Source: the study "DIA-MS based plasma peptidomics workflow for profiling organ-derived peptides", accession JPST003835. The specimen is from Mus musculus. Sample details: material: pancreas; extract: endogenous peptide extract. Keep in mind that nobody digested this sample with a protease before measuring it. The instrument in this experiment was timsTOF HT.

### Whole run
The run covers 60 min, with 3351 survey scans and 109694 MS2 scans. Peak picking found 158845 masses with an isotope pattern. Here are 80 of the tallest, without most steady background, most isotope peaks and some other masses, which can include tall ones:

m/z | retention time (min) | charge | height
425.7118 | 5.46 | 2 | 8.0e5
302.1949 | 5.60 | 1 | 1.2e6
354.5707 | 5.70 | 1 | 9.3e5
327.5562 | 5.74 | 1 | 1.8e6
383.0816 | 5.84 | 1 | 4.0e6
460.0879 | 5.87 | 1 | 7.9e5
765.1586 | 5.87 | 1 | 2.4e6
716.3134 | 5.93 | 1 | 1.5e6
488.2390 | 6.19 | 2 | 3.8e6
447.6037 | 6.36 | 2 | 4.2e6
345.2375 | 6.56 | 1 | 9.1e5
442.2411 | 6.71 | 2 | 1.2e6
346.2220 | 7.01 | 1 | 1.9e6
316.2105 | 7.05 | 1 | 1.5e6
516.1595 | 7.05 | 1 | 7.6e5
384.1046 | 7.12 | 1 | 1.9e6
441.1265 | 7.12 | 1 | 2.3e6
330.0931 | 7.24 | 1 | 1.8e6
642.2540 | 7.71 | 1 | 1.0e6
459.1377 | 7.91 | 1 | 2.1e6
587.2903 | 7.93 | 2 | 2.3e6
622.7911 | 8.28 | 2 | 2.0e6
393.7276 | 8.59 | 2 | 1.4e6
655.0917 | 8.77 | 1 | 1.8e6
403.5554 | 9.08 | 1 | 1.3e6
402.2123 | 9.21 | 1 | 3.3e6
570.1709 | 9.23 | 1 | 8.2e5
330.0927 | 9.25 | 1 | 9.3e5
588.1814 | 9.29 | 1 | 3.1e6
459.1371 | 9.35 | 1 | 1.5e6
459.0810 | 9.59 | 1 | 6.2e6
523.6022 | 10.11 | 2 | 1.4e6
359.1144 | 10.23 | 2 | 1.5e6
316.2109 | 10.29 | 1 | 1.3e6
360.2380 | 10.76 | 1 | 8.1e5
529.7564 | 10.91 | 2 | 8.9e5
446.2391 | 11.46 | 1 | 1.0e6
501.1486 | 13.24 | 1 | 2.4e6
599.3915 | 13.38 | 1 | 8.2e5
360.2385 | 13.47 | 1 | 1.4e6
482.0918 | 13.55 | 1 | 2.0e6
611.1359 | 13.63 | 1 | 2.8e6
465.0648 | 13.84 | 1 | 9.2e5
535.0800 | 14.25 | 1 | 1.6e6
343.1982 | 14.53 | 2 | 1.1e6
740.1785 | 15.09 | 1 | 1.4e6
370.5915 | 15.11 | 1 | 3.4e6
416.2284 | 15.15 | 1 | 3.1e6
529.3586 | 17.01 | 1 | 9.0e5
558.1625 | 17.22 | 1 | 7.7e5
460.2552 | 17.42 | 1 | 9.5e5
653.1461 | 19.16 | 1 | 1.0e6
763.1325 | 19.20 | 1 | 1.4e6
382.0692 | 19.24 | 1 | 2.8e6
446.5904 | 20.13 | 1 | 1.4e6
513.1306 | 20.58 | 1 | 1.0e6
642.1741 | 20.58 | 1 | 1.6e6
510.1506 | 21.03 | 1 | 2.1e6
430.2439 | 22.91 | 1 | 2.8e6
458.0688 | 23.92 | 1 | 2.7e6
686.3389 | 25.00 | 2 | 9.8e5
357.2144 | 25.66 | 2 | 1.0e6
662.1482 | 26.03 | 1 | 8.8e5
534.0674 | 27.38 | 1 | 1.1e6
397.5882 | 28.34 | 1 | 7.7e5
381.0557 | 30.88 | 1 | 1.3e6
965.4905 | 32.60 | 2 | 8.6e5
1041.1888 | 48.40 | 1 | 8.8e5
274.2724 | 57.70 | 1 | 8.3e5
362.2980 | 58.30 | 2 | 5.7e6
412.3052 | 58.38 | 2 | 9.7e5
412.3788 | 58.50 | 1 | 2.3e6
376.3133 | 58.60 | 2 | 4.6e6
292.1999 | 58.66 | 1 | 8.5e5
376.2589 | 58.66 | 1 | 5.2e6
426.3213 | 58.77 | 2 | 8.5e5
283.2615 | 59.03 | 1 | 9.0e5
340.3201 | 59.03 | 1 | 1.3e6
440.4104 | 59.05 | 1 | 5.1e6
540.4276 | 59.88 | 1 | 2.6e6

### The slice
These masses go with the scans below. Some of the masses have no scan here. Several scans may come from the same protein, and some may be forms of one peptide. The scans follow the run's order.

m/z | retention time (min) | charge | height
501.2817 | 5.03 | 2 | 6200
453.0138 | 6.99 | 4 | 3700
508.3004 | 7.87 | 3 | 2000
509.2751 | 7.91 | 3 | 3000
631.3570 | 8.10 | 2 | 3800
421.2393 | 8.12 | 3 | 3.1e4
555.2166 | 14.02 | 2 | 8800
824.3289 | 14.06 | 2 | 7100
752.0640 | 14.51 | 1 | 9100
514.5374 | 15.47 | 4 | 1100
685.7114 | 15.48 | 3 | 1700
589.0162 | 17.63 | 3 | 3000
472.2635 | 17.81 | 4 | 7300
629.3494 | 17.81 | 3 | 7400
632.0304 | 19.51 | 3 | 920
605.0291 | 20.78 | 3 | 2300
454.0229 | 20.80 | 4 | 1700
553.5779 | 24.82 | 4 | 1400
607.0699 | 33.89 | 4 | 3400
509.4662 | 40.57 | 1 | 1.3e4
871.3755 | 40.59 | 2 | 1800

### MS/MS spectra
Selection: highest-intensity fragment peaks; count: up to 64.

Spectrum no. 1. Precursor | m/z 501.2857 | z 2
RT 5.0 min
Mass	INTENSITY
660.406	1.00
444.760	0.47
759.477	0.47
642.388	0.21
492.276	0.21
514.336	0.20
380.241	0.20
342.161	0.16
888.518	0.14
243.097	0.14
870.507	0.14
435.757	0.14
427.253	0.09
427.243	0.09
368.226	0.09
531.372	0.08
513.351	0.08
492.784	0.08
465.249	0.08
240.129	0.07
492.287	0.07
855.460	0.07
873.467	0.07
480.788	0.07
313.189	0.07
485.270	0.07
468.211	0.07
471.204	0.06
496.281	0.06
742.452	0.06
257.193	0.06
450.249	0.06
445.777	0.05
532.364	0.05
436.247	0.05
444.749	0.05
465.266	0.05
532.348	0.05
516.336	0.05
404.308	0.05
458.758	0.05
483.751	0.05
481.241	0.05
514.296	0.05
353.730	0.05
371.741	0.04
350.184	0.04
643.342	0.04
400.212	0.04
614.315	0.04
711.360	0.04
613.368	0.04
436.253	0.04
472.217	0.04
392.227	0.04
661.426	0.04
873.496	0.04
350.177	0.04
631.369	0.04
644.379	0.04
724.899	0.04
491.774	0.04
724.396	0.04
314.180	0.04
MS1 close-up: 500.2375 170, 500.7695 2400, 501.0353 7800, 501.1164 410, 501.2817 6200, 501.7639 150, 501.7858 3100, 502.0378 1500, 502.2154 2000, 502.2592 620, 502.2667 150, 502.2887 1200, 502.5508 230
Sequences that fit:
1. (ac)-AEVEQKKK, 99%
Source protein: Small ribosomal subunit protein uS19 (Rps15, P62843)
Annotated peaks:
y_4+ 531.37
y_5+ 660.41
y_6+ 759.48
y_6++ 380.24
y_7+ 888.52
y_7++ 444.76
b_2+ 243.10
b_3+ 342.16
b_4+ 471.20
b_7+ 855.46
y_4-H2O+ 513.35
y_4-NH3+ 514.34
y_5-H2O+ 642.39
y_6-NH3+ 742.45
y_7-H2O+ 870.51
y_7-H2O++ 435.76
y_7-NH3++ 436.25
prec-H2O++ 492.28
int(VEQK) 485.27

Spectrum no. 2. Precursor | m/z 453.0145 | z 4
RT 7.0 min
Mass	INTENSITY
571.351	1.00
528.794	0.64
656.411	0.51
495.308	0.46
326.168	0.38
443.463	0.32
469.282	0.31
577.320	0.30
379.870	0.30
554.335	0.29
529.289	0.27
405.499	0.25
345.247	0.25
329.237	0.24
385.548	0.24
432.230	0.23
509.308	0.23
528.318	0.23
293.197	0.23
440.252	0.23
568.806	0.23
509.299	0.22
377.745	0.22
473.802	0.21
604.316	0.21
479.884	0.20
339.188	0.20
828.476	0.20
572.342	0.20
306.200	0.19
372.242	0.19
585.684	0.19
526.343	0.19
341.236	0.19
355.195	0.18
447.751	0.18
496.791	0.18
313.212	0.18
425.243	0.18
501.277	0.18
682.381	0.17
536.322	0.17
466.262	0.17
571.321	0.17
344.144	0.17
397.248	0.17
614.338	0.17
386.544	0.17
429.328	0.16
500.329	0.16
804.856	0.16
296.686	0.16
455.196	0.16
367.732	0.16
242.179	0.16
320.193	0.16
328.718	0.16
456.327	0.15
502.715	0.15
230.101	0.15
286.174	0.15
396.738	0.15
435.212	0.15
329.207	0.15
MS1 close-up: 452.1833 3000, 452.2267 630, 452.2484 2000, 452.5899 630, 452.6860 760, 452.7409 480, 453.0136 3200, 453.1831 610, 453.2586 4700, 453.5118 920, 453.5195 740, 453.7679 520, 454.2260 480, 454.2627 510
Sequences that fit:
1. KAKKEAPPMEKPEVVK, 90%
Source protein: Small ribosomal subunit protein uS19 (Rps15, P62843)
Annotated peaks:
y_3+ 345.25
y_5+ 571.35
y_5++ 286.17
y_7+ 828.48
y_9++ 528.79
y_10++ 577.32
b_4+ 456.33
b_6+ 656.41
y_10-NH3++ 568.81
y_11-NH3++ 604.32
b_6-NH3++ 320.19
int(PEV) 326.17
int(EKP) 355.20
int(PEVV) 425.24
int(PPME) 455.20

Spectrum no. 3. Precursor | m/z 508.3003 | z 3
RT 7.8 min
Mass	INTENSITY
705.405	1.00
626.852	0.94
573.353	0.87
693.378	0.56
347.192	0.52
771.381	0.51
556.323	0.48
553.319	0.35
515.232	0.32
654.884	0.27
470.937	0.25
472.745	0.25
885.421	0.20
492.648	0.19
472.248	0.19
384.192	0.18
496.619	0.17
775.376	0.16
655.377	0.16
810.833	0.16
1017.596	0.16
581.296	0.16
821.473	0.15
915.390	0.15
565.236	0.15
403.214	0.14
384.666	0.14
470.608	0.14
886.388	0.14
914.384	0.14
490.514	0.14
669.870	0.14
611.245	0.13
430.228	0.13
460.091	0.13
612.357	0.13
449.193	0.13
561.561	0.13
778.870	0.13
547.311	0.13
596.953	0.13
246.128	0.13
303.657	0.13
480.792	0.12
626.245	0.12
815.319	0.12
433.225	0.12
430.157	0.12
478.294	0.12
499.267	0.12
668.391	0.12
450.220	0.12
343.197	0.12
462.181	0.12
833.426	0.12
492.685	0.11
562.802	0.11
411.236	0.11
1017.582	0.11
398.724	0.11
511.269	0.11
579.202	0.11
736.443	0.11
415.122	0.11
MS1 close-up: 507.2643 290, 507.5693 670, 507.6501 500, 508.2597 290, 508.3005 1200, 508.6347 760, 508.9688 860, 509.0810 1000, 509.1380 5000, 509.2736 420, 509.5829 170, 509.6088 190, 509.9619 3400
Sequences that fit:
1. ITYKPVKHGRPGIG, 99%
Source protein: Small ribosomal subunit protein uS19 (Rps15, P62843)
Annotated peaks:
y_4+ 343.20
y_6+ 556.32
y_7+ 693.38
y_7++ 347.19
y_8+ 821.47
y_8++ 411.24
y_10+ 1017.60
y_11++ 573.35
y_12++ 654.88
y_13++ 705.41
y_13+++ 470.61

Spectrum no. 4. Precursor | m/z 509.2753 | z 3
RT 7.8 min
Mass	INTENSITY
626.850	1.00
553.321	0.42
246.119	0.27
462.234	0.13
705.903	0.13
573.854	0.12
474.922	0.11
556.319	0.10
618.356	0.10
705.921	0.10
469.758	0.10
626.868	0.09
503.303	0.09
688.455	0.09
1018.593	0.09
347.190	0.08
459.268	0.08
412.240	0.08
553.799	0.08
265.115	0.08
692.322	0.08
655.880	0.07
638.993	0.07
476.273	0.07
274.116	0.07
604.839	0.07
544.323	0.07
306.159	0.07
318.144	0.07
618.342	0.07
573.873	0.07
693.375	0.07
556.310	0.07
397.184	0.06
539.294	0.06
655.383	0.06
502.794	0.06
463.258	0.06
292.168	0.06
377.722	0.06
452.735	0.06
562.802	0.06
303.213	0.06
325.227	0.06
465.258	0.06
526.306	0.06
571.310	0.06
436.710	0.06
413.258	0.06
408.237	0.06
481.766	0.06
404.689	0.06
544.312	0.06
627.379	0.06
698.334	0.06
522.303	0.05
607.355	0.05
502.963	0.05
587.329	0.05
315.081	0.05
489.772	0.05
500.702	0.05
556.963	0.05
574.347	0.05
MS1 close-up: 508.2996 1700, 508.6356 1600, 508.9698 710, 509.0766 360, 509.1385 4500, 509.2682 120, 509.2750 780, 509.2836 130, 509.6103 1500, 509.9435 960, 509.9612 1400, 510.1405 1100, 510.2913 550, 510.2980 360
Sequences that fit:
1. SWFTSTQEKKRK, 90%
Source protein: Protein jagunal homolog 1 (Jagn1, Q5XKN4)
Annotated peaks:
y_2+ 303.21
y_5+ 688.46
y_8++ 502.79
y_9++ 553.32
y_10++ 626.85
b_2+ 274.12
y_9-H2O++ 544.31
y_10-NH3++ 618.34
a_2+ 246.12

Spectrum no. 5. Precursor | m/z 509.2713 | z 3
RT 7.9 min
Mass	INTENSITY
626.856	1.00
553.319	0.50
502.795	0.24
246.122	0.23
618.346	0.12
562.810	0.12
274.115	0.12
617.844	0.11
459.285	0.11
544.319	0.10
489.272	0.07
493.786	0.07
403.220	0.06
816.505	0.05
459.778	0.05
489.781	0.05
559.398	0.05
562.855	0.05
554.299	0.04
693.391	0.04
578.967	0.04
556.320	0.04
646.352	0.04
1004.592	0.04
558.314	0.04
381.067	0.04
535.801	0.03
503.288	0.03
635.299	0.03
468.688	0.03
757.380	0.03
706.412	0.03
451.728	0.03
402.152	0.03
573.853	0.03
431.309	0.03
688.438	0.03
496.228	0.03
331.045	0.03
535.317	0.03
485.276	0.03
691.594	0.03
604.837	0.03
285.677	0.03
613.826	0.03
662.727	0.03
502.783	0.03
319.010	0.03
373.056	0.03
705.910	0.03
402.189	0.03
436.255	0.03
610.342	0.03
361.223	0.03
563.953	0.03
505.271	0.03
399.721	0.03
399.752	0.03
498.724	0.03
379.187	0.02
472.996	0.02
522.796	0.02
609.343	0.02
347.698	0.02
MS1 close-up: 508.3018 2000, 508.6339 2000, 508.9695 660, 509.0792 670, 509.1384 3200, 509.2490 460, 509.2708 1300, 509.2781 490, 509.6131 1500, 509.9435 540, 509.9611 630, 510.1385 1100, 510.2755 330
The same precursor as scan 4 and at about the same time. Recurring here: that scan's b_2+, y_8++, y_9++ and y_10++.
Sequences that fit:
1. SWFTSTQEKKRK, 90%
Source protein: Protein jagunal homolog 1 (Jagn1, Q5XKN4)
Annotated peaks:
y_3+ 431.31
y_4+ 559.40
y_5+ 688.44
y_6+ 816.51
y_7++ 459.29
y_8+ 1004.59
y_8++ 502.80
y_9++ 553.32
y_10++ 626.86
b_2+ 274.12
y_6-H2O++ 399.75
y_8-H2O++ 493.79
y_9-H2O++ 544.32
y_10-H2O++ 617.84
y_10-NH3++ 618.35
a_2+ 246.12

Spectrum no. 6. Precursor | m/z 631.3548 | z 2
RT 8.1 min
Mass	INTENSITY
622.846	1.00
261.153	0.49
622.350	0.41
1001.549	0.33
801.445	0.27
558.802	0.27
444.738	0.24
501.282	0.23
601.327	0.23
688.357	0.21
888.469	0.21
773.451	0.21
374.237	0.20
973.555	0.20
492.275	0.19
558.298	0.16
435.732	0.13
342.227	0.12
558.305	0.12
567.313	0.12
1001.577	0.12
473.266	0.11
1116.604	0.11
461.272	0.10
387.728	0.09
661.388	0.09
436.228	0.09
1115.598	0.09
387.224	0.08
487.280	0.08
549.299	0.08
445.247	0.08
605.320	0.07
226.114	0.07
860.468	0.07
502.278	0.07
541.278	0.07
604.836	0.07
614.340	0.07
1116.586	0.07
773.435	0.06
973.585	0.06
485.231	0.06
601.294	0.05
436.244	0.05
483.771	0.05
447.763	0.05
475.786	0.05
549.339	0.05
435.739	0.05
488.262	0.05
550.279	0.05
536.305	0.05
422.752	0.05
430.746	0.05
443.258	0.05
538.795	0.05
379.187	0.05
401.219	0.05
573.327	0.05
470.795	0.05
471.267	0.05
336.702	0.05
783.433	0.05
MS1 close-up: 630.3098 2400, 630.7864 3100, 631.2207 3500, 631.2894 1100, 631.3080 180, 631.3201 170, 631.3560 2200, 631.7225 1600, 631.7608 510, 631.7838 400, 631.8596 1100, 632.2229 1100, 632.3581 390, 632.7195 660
Sequences that fit:
1. GKRMQSLSLNK, 99%
Source protein: 28 kDa heat- and acid-stable phosphoprotein (Pdap1, Q3UHX2)
Annotated peaks:
y_2+ 261.15
y_3+ 374.24
y_4+ 461.27
y_6+ 661.39
y_9++ 538.80
b_3+ 342.23
b_4+ 473.27
b_5+ 601.33
b_6+ 688.36
b_7+ 801.45
b_7++ 401.22
b_8+ 888.47
b_8++ 444.74
b_9+ 1001.55
b_9++ 501.28
b_10+ 1115.60
b_10++ 558.31
y_4-H2O+ 443.26
b_7-H2O+ 783.43
b_8-H2O++ 435.73
b_8-NH3++ 436.23
b_9-H2O++ 492.28
b_10-H2O++ 549.30
a_5+ 573.33
a_9+ 973.56
prec-H2O++ 622.35
prec-NH3++ 622.85
b_10+ isotope 1116.60

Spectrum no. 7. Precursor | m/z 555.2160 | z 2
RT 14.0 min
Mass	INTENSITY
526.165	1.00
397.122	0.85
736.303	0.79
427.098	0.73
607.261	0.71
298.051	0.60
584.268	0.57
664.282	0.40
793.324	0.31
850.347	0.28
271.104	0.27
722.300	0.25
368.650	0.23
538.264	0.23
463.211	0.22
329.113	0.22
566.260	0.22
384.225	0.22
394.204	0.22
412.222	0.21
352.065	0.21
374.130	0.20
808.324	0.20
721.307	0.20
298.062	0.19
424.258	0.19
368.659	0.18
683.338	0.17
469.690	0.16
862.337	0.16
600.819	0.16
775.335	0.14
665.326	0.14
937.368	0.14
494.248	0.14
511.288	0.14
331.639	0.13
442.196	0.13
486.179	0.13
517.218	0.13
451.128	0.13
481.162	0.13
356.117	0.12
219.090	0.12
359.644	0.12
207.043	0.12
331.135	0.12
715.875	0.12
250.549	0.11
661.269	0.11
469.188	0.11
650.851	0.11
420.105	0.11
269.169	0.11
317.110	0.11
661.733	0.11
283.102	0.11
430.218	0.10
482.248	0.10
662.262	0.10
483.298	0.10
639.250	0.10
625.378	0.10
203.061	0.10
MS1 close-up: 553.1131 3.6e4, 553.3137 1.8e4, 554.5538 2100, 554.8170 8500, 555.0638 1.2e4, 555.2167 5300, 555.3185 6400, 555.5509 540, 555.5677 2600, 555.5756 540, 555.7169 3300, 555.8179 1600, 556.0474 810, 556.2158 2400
Sequences that fit:
1. GDSGGPLM(ox)CQE, 95%
Source protein: Enteropeptidase (Tmprss15, P97435)
Annotated peaks:
y_4+ 526.17
y_5+ 639.25
y_6+ 736.30
y_7+ 793.32
y_8+ 850.35
b_4+ 317.11
b_5+ 374.13
b_7+ 584.27
b_5-H2O+ 356.12
b_7-H2O+ 566.26

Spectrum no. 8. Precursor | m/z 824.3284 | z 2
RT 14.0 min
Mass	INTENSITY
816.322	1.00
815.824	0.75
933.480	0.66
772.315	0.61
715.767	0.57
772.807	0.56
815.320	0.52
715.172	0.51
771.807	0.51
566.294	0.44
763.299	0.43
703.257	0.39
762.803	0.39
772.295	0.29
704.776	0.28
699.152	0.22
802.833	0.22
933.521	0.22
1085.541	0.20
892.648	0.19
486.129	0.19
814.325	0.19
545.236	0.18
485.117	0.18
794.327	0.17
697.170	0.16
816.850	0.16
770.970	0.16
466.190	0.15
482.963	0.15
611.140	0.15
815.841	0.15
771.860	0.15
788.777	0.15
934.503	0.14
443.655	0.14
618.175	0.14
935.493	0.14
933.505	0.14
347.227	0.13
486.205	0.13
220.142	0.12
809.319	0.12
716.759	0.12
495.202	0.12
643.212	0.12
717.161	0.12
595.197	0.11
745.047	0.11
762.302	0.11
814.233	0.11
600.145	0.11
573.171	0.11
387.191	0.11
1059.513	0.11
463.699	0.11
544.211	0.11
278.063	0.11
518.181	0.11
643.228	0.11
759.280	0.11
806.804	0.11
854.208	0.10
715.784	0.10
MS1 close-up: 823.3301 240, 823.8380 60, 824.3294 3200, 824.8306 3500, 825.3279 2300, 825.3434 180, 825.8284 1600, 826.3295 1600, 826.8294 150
Sequences that fit: none found

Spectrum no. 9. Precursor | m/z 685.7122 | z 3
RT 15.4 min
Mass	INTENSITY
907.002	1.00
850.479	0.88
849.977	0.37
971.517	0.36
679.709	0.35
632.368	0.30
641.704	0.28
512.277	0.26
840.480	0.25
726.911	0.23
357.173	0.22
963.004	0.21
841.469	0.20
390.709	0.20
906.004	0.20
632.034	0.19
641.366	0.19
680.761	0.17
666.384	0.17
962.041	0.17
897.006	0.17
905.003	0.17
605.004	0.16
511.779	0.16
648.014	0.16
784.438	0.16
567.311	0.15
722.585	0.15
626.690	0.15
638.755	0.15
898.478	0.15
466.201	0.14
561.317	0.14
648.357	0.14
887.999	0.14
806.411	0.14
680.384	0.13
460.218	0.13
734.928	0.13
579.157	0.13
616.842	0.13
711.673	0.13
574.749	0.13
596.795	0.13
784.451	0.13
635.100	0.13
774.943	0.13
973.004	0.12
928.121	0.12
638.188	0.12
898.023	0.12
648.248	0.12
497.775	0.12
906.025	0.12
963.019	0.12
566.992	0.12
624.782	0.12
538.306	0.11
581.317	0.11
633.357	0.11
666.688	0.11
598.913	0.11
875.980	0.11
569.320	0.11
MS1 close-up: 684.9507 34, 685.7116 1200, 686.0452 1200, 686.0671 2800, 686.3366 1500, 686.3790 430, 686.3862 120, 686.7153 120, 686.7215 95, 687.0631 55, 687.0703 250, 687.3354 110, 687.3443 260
Sequences that fit:
1. IENPNRVAQTTKKVTQLD, 90%
Source protein: 28 kDa heat- and acid-stable phosphoprotein (Pdap1, Q3UHX2)
Annotated peaks:
y_10++ 581.32
y_11++ 616.84
y_12++ 666.38
y_15++ 849.98
y_16++ 907.00
y_16+++ 605.00
y_17++ 971.52
y_17+++ 648.01
b_3+ 357.17
b_9++ 511.78
b_16++ 905.00
y_15-NH3++ 841.47
y_16-NH3++ 898.48
y_17-NH3++ 963.00
b_7-NH3+ 806.41
prec-H2O+++ 679.71
int(PNRVA) 538.31

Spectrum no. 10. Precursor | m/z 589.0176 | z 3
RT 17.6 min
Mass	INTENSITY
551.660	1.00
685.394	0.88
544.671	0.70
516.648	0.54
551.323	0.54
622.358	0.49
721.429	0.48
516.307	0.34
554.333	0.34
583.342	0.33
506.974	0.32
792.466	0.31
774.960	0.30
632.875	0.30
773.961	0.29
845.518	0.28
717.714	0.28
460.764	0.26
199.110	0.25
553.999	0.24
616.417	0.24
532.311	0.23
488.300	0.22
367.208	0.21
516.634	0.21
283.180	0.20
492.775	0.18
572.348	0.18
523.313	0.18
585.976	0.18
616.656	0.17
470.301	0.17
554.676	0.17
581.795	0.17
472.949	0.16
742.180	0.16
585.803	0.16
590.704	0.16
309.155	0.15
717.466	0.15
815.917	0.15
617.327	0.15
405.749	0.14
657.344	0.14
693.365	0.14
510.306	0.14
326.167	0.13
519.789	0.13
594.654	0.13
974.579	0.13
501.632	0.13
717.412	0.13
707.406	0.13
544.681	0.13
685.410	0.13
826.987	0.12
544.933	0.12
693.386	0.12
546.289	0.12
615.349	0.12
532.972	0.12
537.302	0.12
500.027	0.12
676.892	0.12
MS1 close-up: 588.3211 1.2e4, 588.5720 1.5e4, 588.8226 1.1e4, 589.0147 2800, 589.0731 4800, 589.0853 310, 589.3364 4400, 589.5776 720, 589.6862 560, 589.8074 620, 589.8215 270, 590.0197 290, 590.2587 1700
Sequences that fit:
1. LGPKPEVAQQTRKILS, 99%
Source protein: Coatomer subunit alpha (Copa, Q8CIE6)
Annotated peaks:
y_5+ 616.42
y_6+ 717.47
y_7+ 845.52
y_10++ 572.35
y_12++ 685.39
y_15+++ 551.32
b_6+ 622.36
b_7+ 721.43
b_8+ 792.47
b_9++ 460.76
b_13++ 717.41
b_14++ 773.96
y_12-NH3++ 676.89
prec-NH3+++ 583.34
y_15+++ isotope 551.66

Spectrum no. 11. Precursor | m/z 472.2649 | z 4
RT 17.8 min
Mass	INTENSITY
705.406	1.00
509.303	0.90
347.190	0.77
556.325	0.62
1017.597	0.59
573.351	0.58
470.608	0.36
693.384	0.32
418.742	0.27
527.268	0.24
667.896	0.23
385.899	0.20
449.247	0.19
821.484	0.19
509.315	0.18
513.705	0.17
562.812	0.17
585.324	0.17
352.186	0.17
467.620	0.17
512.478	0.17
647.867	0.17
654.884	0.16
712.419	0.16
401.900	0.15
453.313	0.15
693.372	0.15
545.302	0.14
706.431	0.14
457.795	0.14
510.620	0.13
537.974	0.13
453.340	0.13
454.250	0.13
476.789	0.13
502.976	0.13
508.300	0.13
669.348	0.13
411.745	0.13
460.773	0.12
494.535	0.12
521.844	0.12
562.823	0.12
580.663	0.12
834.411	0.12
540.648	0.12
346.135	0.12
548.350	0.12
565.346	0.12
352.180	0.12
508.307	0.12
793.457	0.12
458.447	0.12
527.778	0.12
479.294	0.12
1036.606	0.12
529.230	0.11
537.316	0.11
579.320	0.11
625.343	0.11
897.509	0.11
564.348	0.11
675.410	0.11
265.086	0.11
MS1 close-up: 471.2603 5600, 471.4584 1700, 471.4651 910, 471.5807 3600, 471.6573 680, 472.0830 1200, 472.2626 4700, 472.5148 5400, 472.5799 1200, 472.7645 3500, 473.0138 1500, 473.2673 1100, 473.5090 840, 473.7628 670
Relative to scan 3, this peptide measures about 363.15 Da heavier. The peaks in common include that scan's y_7+, y_7++, y_8+, y_10+, y_11++, y_12++, y_13++ and y_13+++.
Sequences that fit:
1. EFSITYKPVKHGRPGIG, 99%
Source protein: Small ribosomal subunit protein uS19 (Rps15, P62843)
Annotated peaks:
y_6+ 556.33
y_7+ 693.38
y_7++ 347.19
y_8+ 821.48
y_9++ 460.77
y_10+ 1017.60
y_10++ 509.30
y_11++ 573.35
y_12++ 654.88
y_13++ 705.41
y_13+++ 470.61
y_14+++ 508.30
y_15+++ 537.32
b_3-H2O+ 346.14
int(PVKHGR) 675.41

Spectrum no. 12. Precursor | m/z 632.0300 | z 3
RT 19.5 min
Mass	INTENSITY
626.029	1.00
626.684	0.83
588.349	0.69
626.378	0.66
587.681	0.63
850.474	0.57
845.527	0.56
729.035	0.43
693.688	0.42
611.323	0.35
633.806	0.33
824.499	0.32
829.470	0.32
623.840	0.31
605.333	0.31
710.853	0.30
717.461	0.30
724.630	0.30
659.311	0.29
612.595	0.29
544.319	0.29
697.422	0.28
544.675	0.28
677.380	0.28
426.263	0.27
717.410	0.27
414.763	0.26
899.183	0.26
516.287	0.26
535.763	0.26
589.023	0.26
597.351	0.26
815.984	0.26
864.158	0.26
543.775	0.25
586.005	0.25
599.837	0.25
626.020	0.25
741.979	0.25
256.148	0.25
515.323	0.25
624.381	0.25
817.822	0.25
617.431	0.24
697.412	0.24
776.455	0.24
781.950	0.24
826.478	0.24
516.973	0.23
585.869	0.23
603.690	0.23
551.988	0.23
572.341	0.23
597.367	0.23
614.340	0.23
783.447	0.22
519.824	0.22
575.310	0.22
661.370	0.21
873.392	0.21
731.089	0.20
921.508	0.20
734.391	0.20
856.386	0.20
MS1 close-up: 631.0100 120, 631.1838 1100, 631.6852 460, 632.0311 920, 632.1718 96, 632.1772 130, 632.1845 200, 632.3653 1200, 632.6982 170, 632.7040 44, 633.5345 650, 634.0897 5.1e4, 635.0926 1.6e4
Against scan 10, the neutral mass is about 129.04 Da heavier. Recurring here: scan 10's y_6+, y_7+ and y_10++. Shifted by that mass: that scan's b_7+ to 850.47 (b_8+ here), b_8+ to 921.51 (b_9+ here).
Sequences that fit:
1. ELGPKPEVAQQTRKILS, 90%
Source protein: Coatomer subunit alpha (Copa, Q8CIE6)
Annotated peaks:
y_6+ 717.46
y_7+ 845.53
y_10++ 572.34
y_15++ 826.48
b_8+ 850.47
b_9+ 921.51
b_14++ 781.95
b_6-NH3+ 605.33
b_10-H2O++ 516.29
b_15-H2O++ 829.47
prec-H2O+++ 626.03

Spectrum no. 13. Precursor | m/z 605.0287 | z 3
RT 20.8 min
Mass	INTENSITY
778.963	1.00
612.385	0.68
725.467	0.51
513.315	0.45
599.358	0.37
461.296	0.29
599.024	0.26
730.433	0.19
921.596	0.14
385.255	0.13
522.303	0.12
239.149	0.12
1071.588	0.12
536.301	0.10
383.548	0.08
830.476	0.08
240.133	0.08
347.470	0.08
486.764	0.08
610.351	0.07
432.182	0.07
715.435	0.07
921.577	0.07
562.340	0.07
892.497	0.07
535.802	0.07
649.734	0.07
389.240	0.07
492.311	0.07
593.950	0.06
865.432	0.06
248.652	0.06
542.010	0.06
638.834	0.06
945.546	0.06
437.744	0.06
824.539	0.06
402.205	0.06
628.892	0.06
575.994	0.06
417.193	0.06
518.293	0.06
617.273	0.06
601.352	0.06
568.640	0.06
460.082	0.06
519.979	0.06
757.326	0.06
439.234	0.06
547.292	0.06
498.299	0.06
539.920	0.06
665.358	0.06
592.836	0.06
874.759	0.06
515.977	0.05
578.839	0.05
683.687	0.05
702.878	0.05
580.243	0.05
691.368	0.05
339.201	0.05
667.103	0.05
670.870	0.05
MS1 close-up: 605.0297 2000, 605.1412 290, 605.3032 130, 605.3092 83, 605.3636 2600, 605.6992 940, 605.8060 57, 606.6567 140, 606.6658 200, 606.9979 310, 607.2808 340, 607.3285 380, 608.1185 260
Sequences that fit:
1. QKPPKEPSPVLVQPLR, 99%
Source protein: La-related protein 4 (Larp4, Q8BWW4)
Annotated peaks:
y_3+ 385.26
y_4+ 513.32
y_5+ 612.39
y_6+ 725.47
y_7+ 824.54
y_8+ 921.60
y_8++ 461.30
y_13++ 730.43
y_14++ 778.96
b_8+ 892.50
b_11++ 601.35
y_4-NH3++ 248.65
b_2-H2O+ 239.15
b_2-NH3+ 240.13
b_5-NH3+ 562.34
b_6-NH3+ 691.37
b_8-H2O++ 437.74
b_9-NH3++ 486.76
b_10-NH3+ 1071.59
b_10-H2O++ 535.80
b_10-NH3++ 536.30
b_11-NH3++ 592.84
prec-H2O+++ 599.02
prec-NH3+++ 599.36
int(QPL) 339.20

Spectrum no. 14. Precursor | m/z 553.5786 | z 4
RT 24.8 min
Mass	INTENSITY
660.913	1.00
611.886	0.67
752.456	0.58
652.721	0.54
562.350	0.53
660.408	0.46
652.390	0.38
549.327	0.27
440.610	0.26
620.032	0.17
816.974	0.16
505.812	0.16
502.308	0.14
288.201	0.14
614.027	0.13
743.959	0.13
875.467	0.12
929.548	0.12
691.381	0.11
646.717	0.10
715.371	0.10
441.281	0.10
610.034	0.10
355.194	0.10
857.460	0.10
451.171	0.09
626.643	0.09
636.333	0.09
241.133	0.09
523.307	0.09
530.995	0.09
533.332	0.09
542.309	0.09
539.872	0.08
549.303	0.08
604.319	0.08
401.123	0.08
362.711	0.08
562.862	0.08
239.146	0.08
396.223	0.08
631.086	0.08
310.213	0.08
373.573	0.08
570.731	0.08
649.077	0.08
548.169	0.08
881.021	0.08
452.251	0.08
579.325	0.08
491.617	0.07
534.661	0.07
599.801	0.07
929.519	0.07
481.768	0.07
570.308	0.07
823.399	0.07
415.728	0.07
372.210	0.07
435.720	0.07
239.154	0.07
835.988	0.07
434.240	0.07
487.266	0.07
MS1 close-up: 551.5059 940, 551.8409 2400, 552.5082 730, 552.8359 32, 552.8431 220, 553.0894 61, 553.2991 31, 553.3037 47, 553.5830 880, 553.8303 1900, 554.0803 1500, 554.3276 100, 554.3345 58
Sequences that fit:
1. QKPPKEPSPVLVQPLRELR, 99%
Source protein: La-related protein 4 (Larp4, Q8BWW4)
Annotated peaks:
y_2+ 288.20
y_8++ 505.81
y_9++ 562.35
y_10++ 611.89
y_11++ 660.41
y_11+++ 440.61
y_13++ 752.46
y_14++ 816.97
y_15++ 881.02
y_16++ 929.55
y_16+++ 620.03
y_17+++ 652.39
b_2-H2O+ 239.15
b_4-NH3+ 434.24
b_6-NH3+ 691.38
b_8-NH3+ 875.47
prec-NH3++++ 549.33
int(PVL) 310.21
int(PKE) 355.19
int(PPKE) 452.25
int(PPKEP) 549.30
int(PPKEPS) 636.33
y_17+++ isotope 652.72

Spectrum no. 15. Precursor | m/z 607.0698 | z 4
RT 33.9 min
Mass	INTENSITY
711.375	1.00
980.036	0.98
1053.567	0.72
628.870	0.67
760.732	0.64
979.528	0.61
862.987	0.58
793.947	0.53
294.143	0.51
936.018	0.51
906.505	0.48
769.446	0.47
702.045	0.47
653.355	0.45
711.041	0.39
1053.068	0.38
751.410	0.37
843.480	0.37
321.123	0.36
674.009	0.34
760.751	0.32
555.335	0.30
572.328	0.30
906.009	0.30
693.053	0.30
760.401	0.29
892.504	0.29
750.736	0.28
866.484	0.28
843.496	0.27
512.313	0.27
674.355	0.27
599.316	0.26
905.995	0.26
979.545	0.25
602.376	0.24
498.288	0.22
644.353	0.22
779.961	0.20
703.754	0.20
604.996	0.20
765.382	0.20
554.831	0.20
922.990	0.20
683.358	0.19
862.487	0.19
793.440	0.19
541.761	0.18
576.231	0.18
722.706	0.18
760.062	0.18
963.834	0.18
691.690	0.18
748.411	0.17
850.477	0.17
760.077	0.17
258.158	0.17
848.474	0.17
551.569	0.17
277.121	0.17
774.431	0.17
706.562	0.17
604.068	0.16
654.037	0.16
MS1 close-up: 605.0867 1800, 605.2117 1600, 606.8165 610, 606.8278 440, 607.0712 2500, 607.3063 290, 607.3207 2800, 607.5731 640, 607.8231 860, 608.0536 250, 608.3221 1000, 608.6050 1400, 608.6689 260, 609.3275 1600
Sequences that fit:
1. DIALHLNPRIGDSVVRNSFMNG, 60%
Source protein: Galectin-4 (Lgals4, Q8K419), if the peptide is right
Annotated peaks:
y_3+ 321.12
b_14++ 751.41
b_17++ 936.02
b_18++ 979.53
b_18+++ 653.36
b_19++ 1053.07
b_7-NH3+ 760.40
b_18++ isotope 980.04
b_19++ isotope 1053.57

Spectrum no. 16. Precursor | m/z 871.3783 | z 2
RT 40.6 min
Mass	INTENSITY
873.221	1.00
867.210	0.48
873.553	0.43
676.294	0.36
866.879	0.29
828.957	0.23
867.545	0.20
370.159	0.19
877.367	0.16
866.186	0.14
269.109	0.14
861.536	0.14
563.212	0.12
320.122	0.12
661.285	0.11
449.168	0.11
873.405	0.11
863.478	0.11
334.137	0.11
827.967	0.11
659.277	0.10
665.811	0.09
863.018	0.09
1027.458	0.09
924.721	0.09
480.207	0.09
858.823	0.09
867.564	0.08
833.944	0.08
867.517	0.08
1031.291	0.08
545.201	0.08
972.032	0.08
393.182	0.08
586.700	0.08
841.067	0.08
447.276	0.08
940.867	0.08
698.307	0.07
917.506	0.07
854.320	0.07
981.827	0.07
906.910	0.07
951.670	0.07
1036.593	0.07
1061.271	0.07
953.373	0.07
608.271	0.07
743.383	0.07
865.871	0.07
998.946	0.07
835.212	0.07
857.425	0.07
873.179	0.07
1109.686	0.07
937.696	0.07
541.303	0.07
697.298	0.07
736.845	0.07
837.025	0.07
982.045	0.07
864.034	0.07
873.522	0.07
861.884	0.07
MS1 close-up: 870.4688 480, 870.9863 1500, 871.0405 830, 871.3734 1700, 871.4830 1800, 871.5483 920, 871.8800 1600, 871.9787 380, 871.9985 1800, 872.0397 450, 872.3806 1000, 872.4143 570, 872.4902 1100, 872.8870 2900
Sequences that fit:
1. (ac)-SGFDNLNSGFYQTSY, 90%
Source protein: Protein YIPF5 (Yipf5, Q9EQQ2)
Annotated peaks:
y_2+ 269.11
y_3+ 370.16
y_5+ 661.29
b_3+ 334.14
b_4+ 449.17
b_5+ 563.21
b_6+ 676.29
b_8+ 877.37
y_4-H2O+ 480.21
b_5-H2O+ 545.20
b_6-NH3+ 659.28

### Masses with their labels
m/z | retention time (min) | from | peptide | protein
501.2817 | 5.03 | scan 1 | (ac)-AEVEQKKK | Rps15
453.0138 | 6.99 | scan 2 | KAKKEAPPMEKPEVVK | Rps15
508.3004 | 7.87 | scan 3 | ITYKPVKHGRPGIG | Rps15
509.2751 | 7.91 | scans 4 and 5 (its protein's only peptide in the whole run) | SWFTSTQEKKRK | Jagn1 (rests on one peptide)
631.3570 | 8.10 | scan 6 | GKRMQSLSLNK | Pdap1
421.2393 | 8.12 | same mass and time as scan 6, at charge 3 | GKRMQSLSLNK | Pdap1
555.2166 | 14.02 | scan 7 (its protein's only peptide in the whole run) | GDSGGPLM(ox)CQE | Tmprss15 (rests on one peptide)
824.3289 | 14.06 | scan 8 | unknown | -
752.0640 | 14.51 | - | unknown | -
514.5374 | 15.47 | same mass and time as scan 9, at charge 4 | IENPNRVAQTTKKVTQLD | Pdap1
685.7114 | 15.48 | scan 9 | IENPNRVAQTTKKVTQLD | Pdap1
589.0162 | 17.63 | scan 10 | LGPKPEVAQQTRKILS | Copa
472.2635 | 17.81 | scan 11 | EFSITYKPVKHGRPGIG | Rps15
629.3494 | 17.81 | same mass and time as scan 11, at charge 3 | EFSITYKPVKHGRPGIG | Rps15
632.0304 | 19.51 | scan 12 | ELGPKPEVAQQTRKILS | Copa
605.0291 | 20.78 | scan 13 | QKPPKEPSPVLVQPLR | Larp4
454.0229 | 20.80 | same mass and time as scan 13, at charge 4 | QKPPKEPSPVLVQPLR | Larp4
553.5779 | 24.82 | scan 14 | QKPPKEPSPVLVQPLRELR | Larp4
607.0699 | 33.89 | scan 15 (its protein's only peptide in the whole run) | DIALHLNPRIGDSVVRNSFMNG (uncertain) | Lgals4, if the peptide is right (rests on one peptide)
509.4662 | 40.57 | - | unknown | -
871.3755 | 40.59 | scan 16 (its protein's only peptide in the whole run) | (ac)-SGFDNLNSGFYQTSY | Yipf5 (rests on one peptide)

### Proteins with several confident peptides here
- Scans 1, 2, 3 and 11: 4 peptides of Small ribosomal subunit protein uS19 (Rps15, P62843). These scans cover residues 2-9, 62-77 and 118-134 of its 145 residues.
- Scans 6 and 9: 2 peptides of 28 kDa heat- and acid-stable phosphoprotein (Pdap1, Q3UHX2). These scans cover residues 83-100 and 171-181 of its 181 residues.
- Scans 10 and 12: 2 peptides of Coatomer subunit alpha (Copa, Q8CIE6). These scans cover residues 1130-1146 of its 1224 residues.
- Scans 13 and 14: 2 peptides of La-related protein 4 (Larp4, Q8BWW4). These scans cover residues 619-637 of its 719 residues.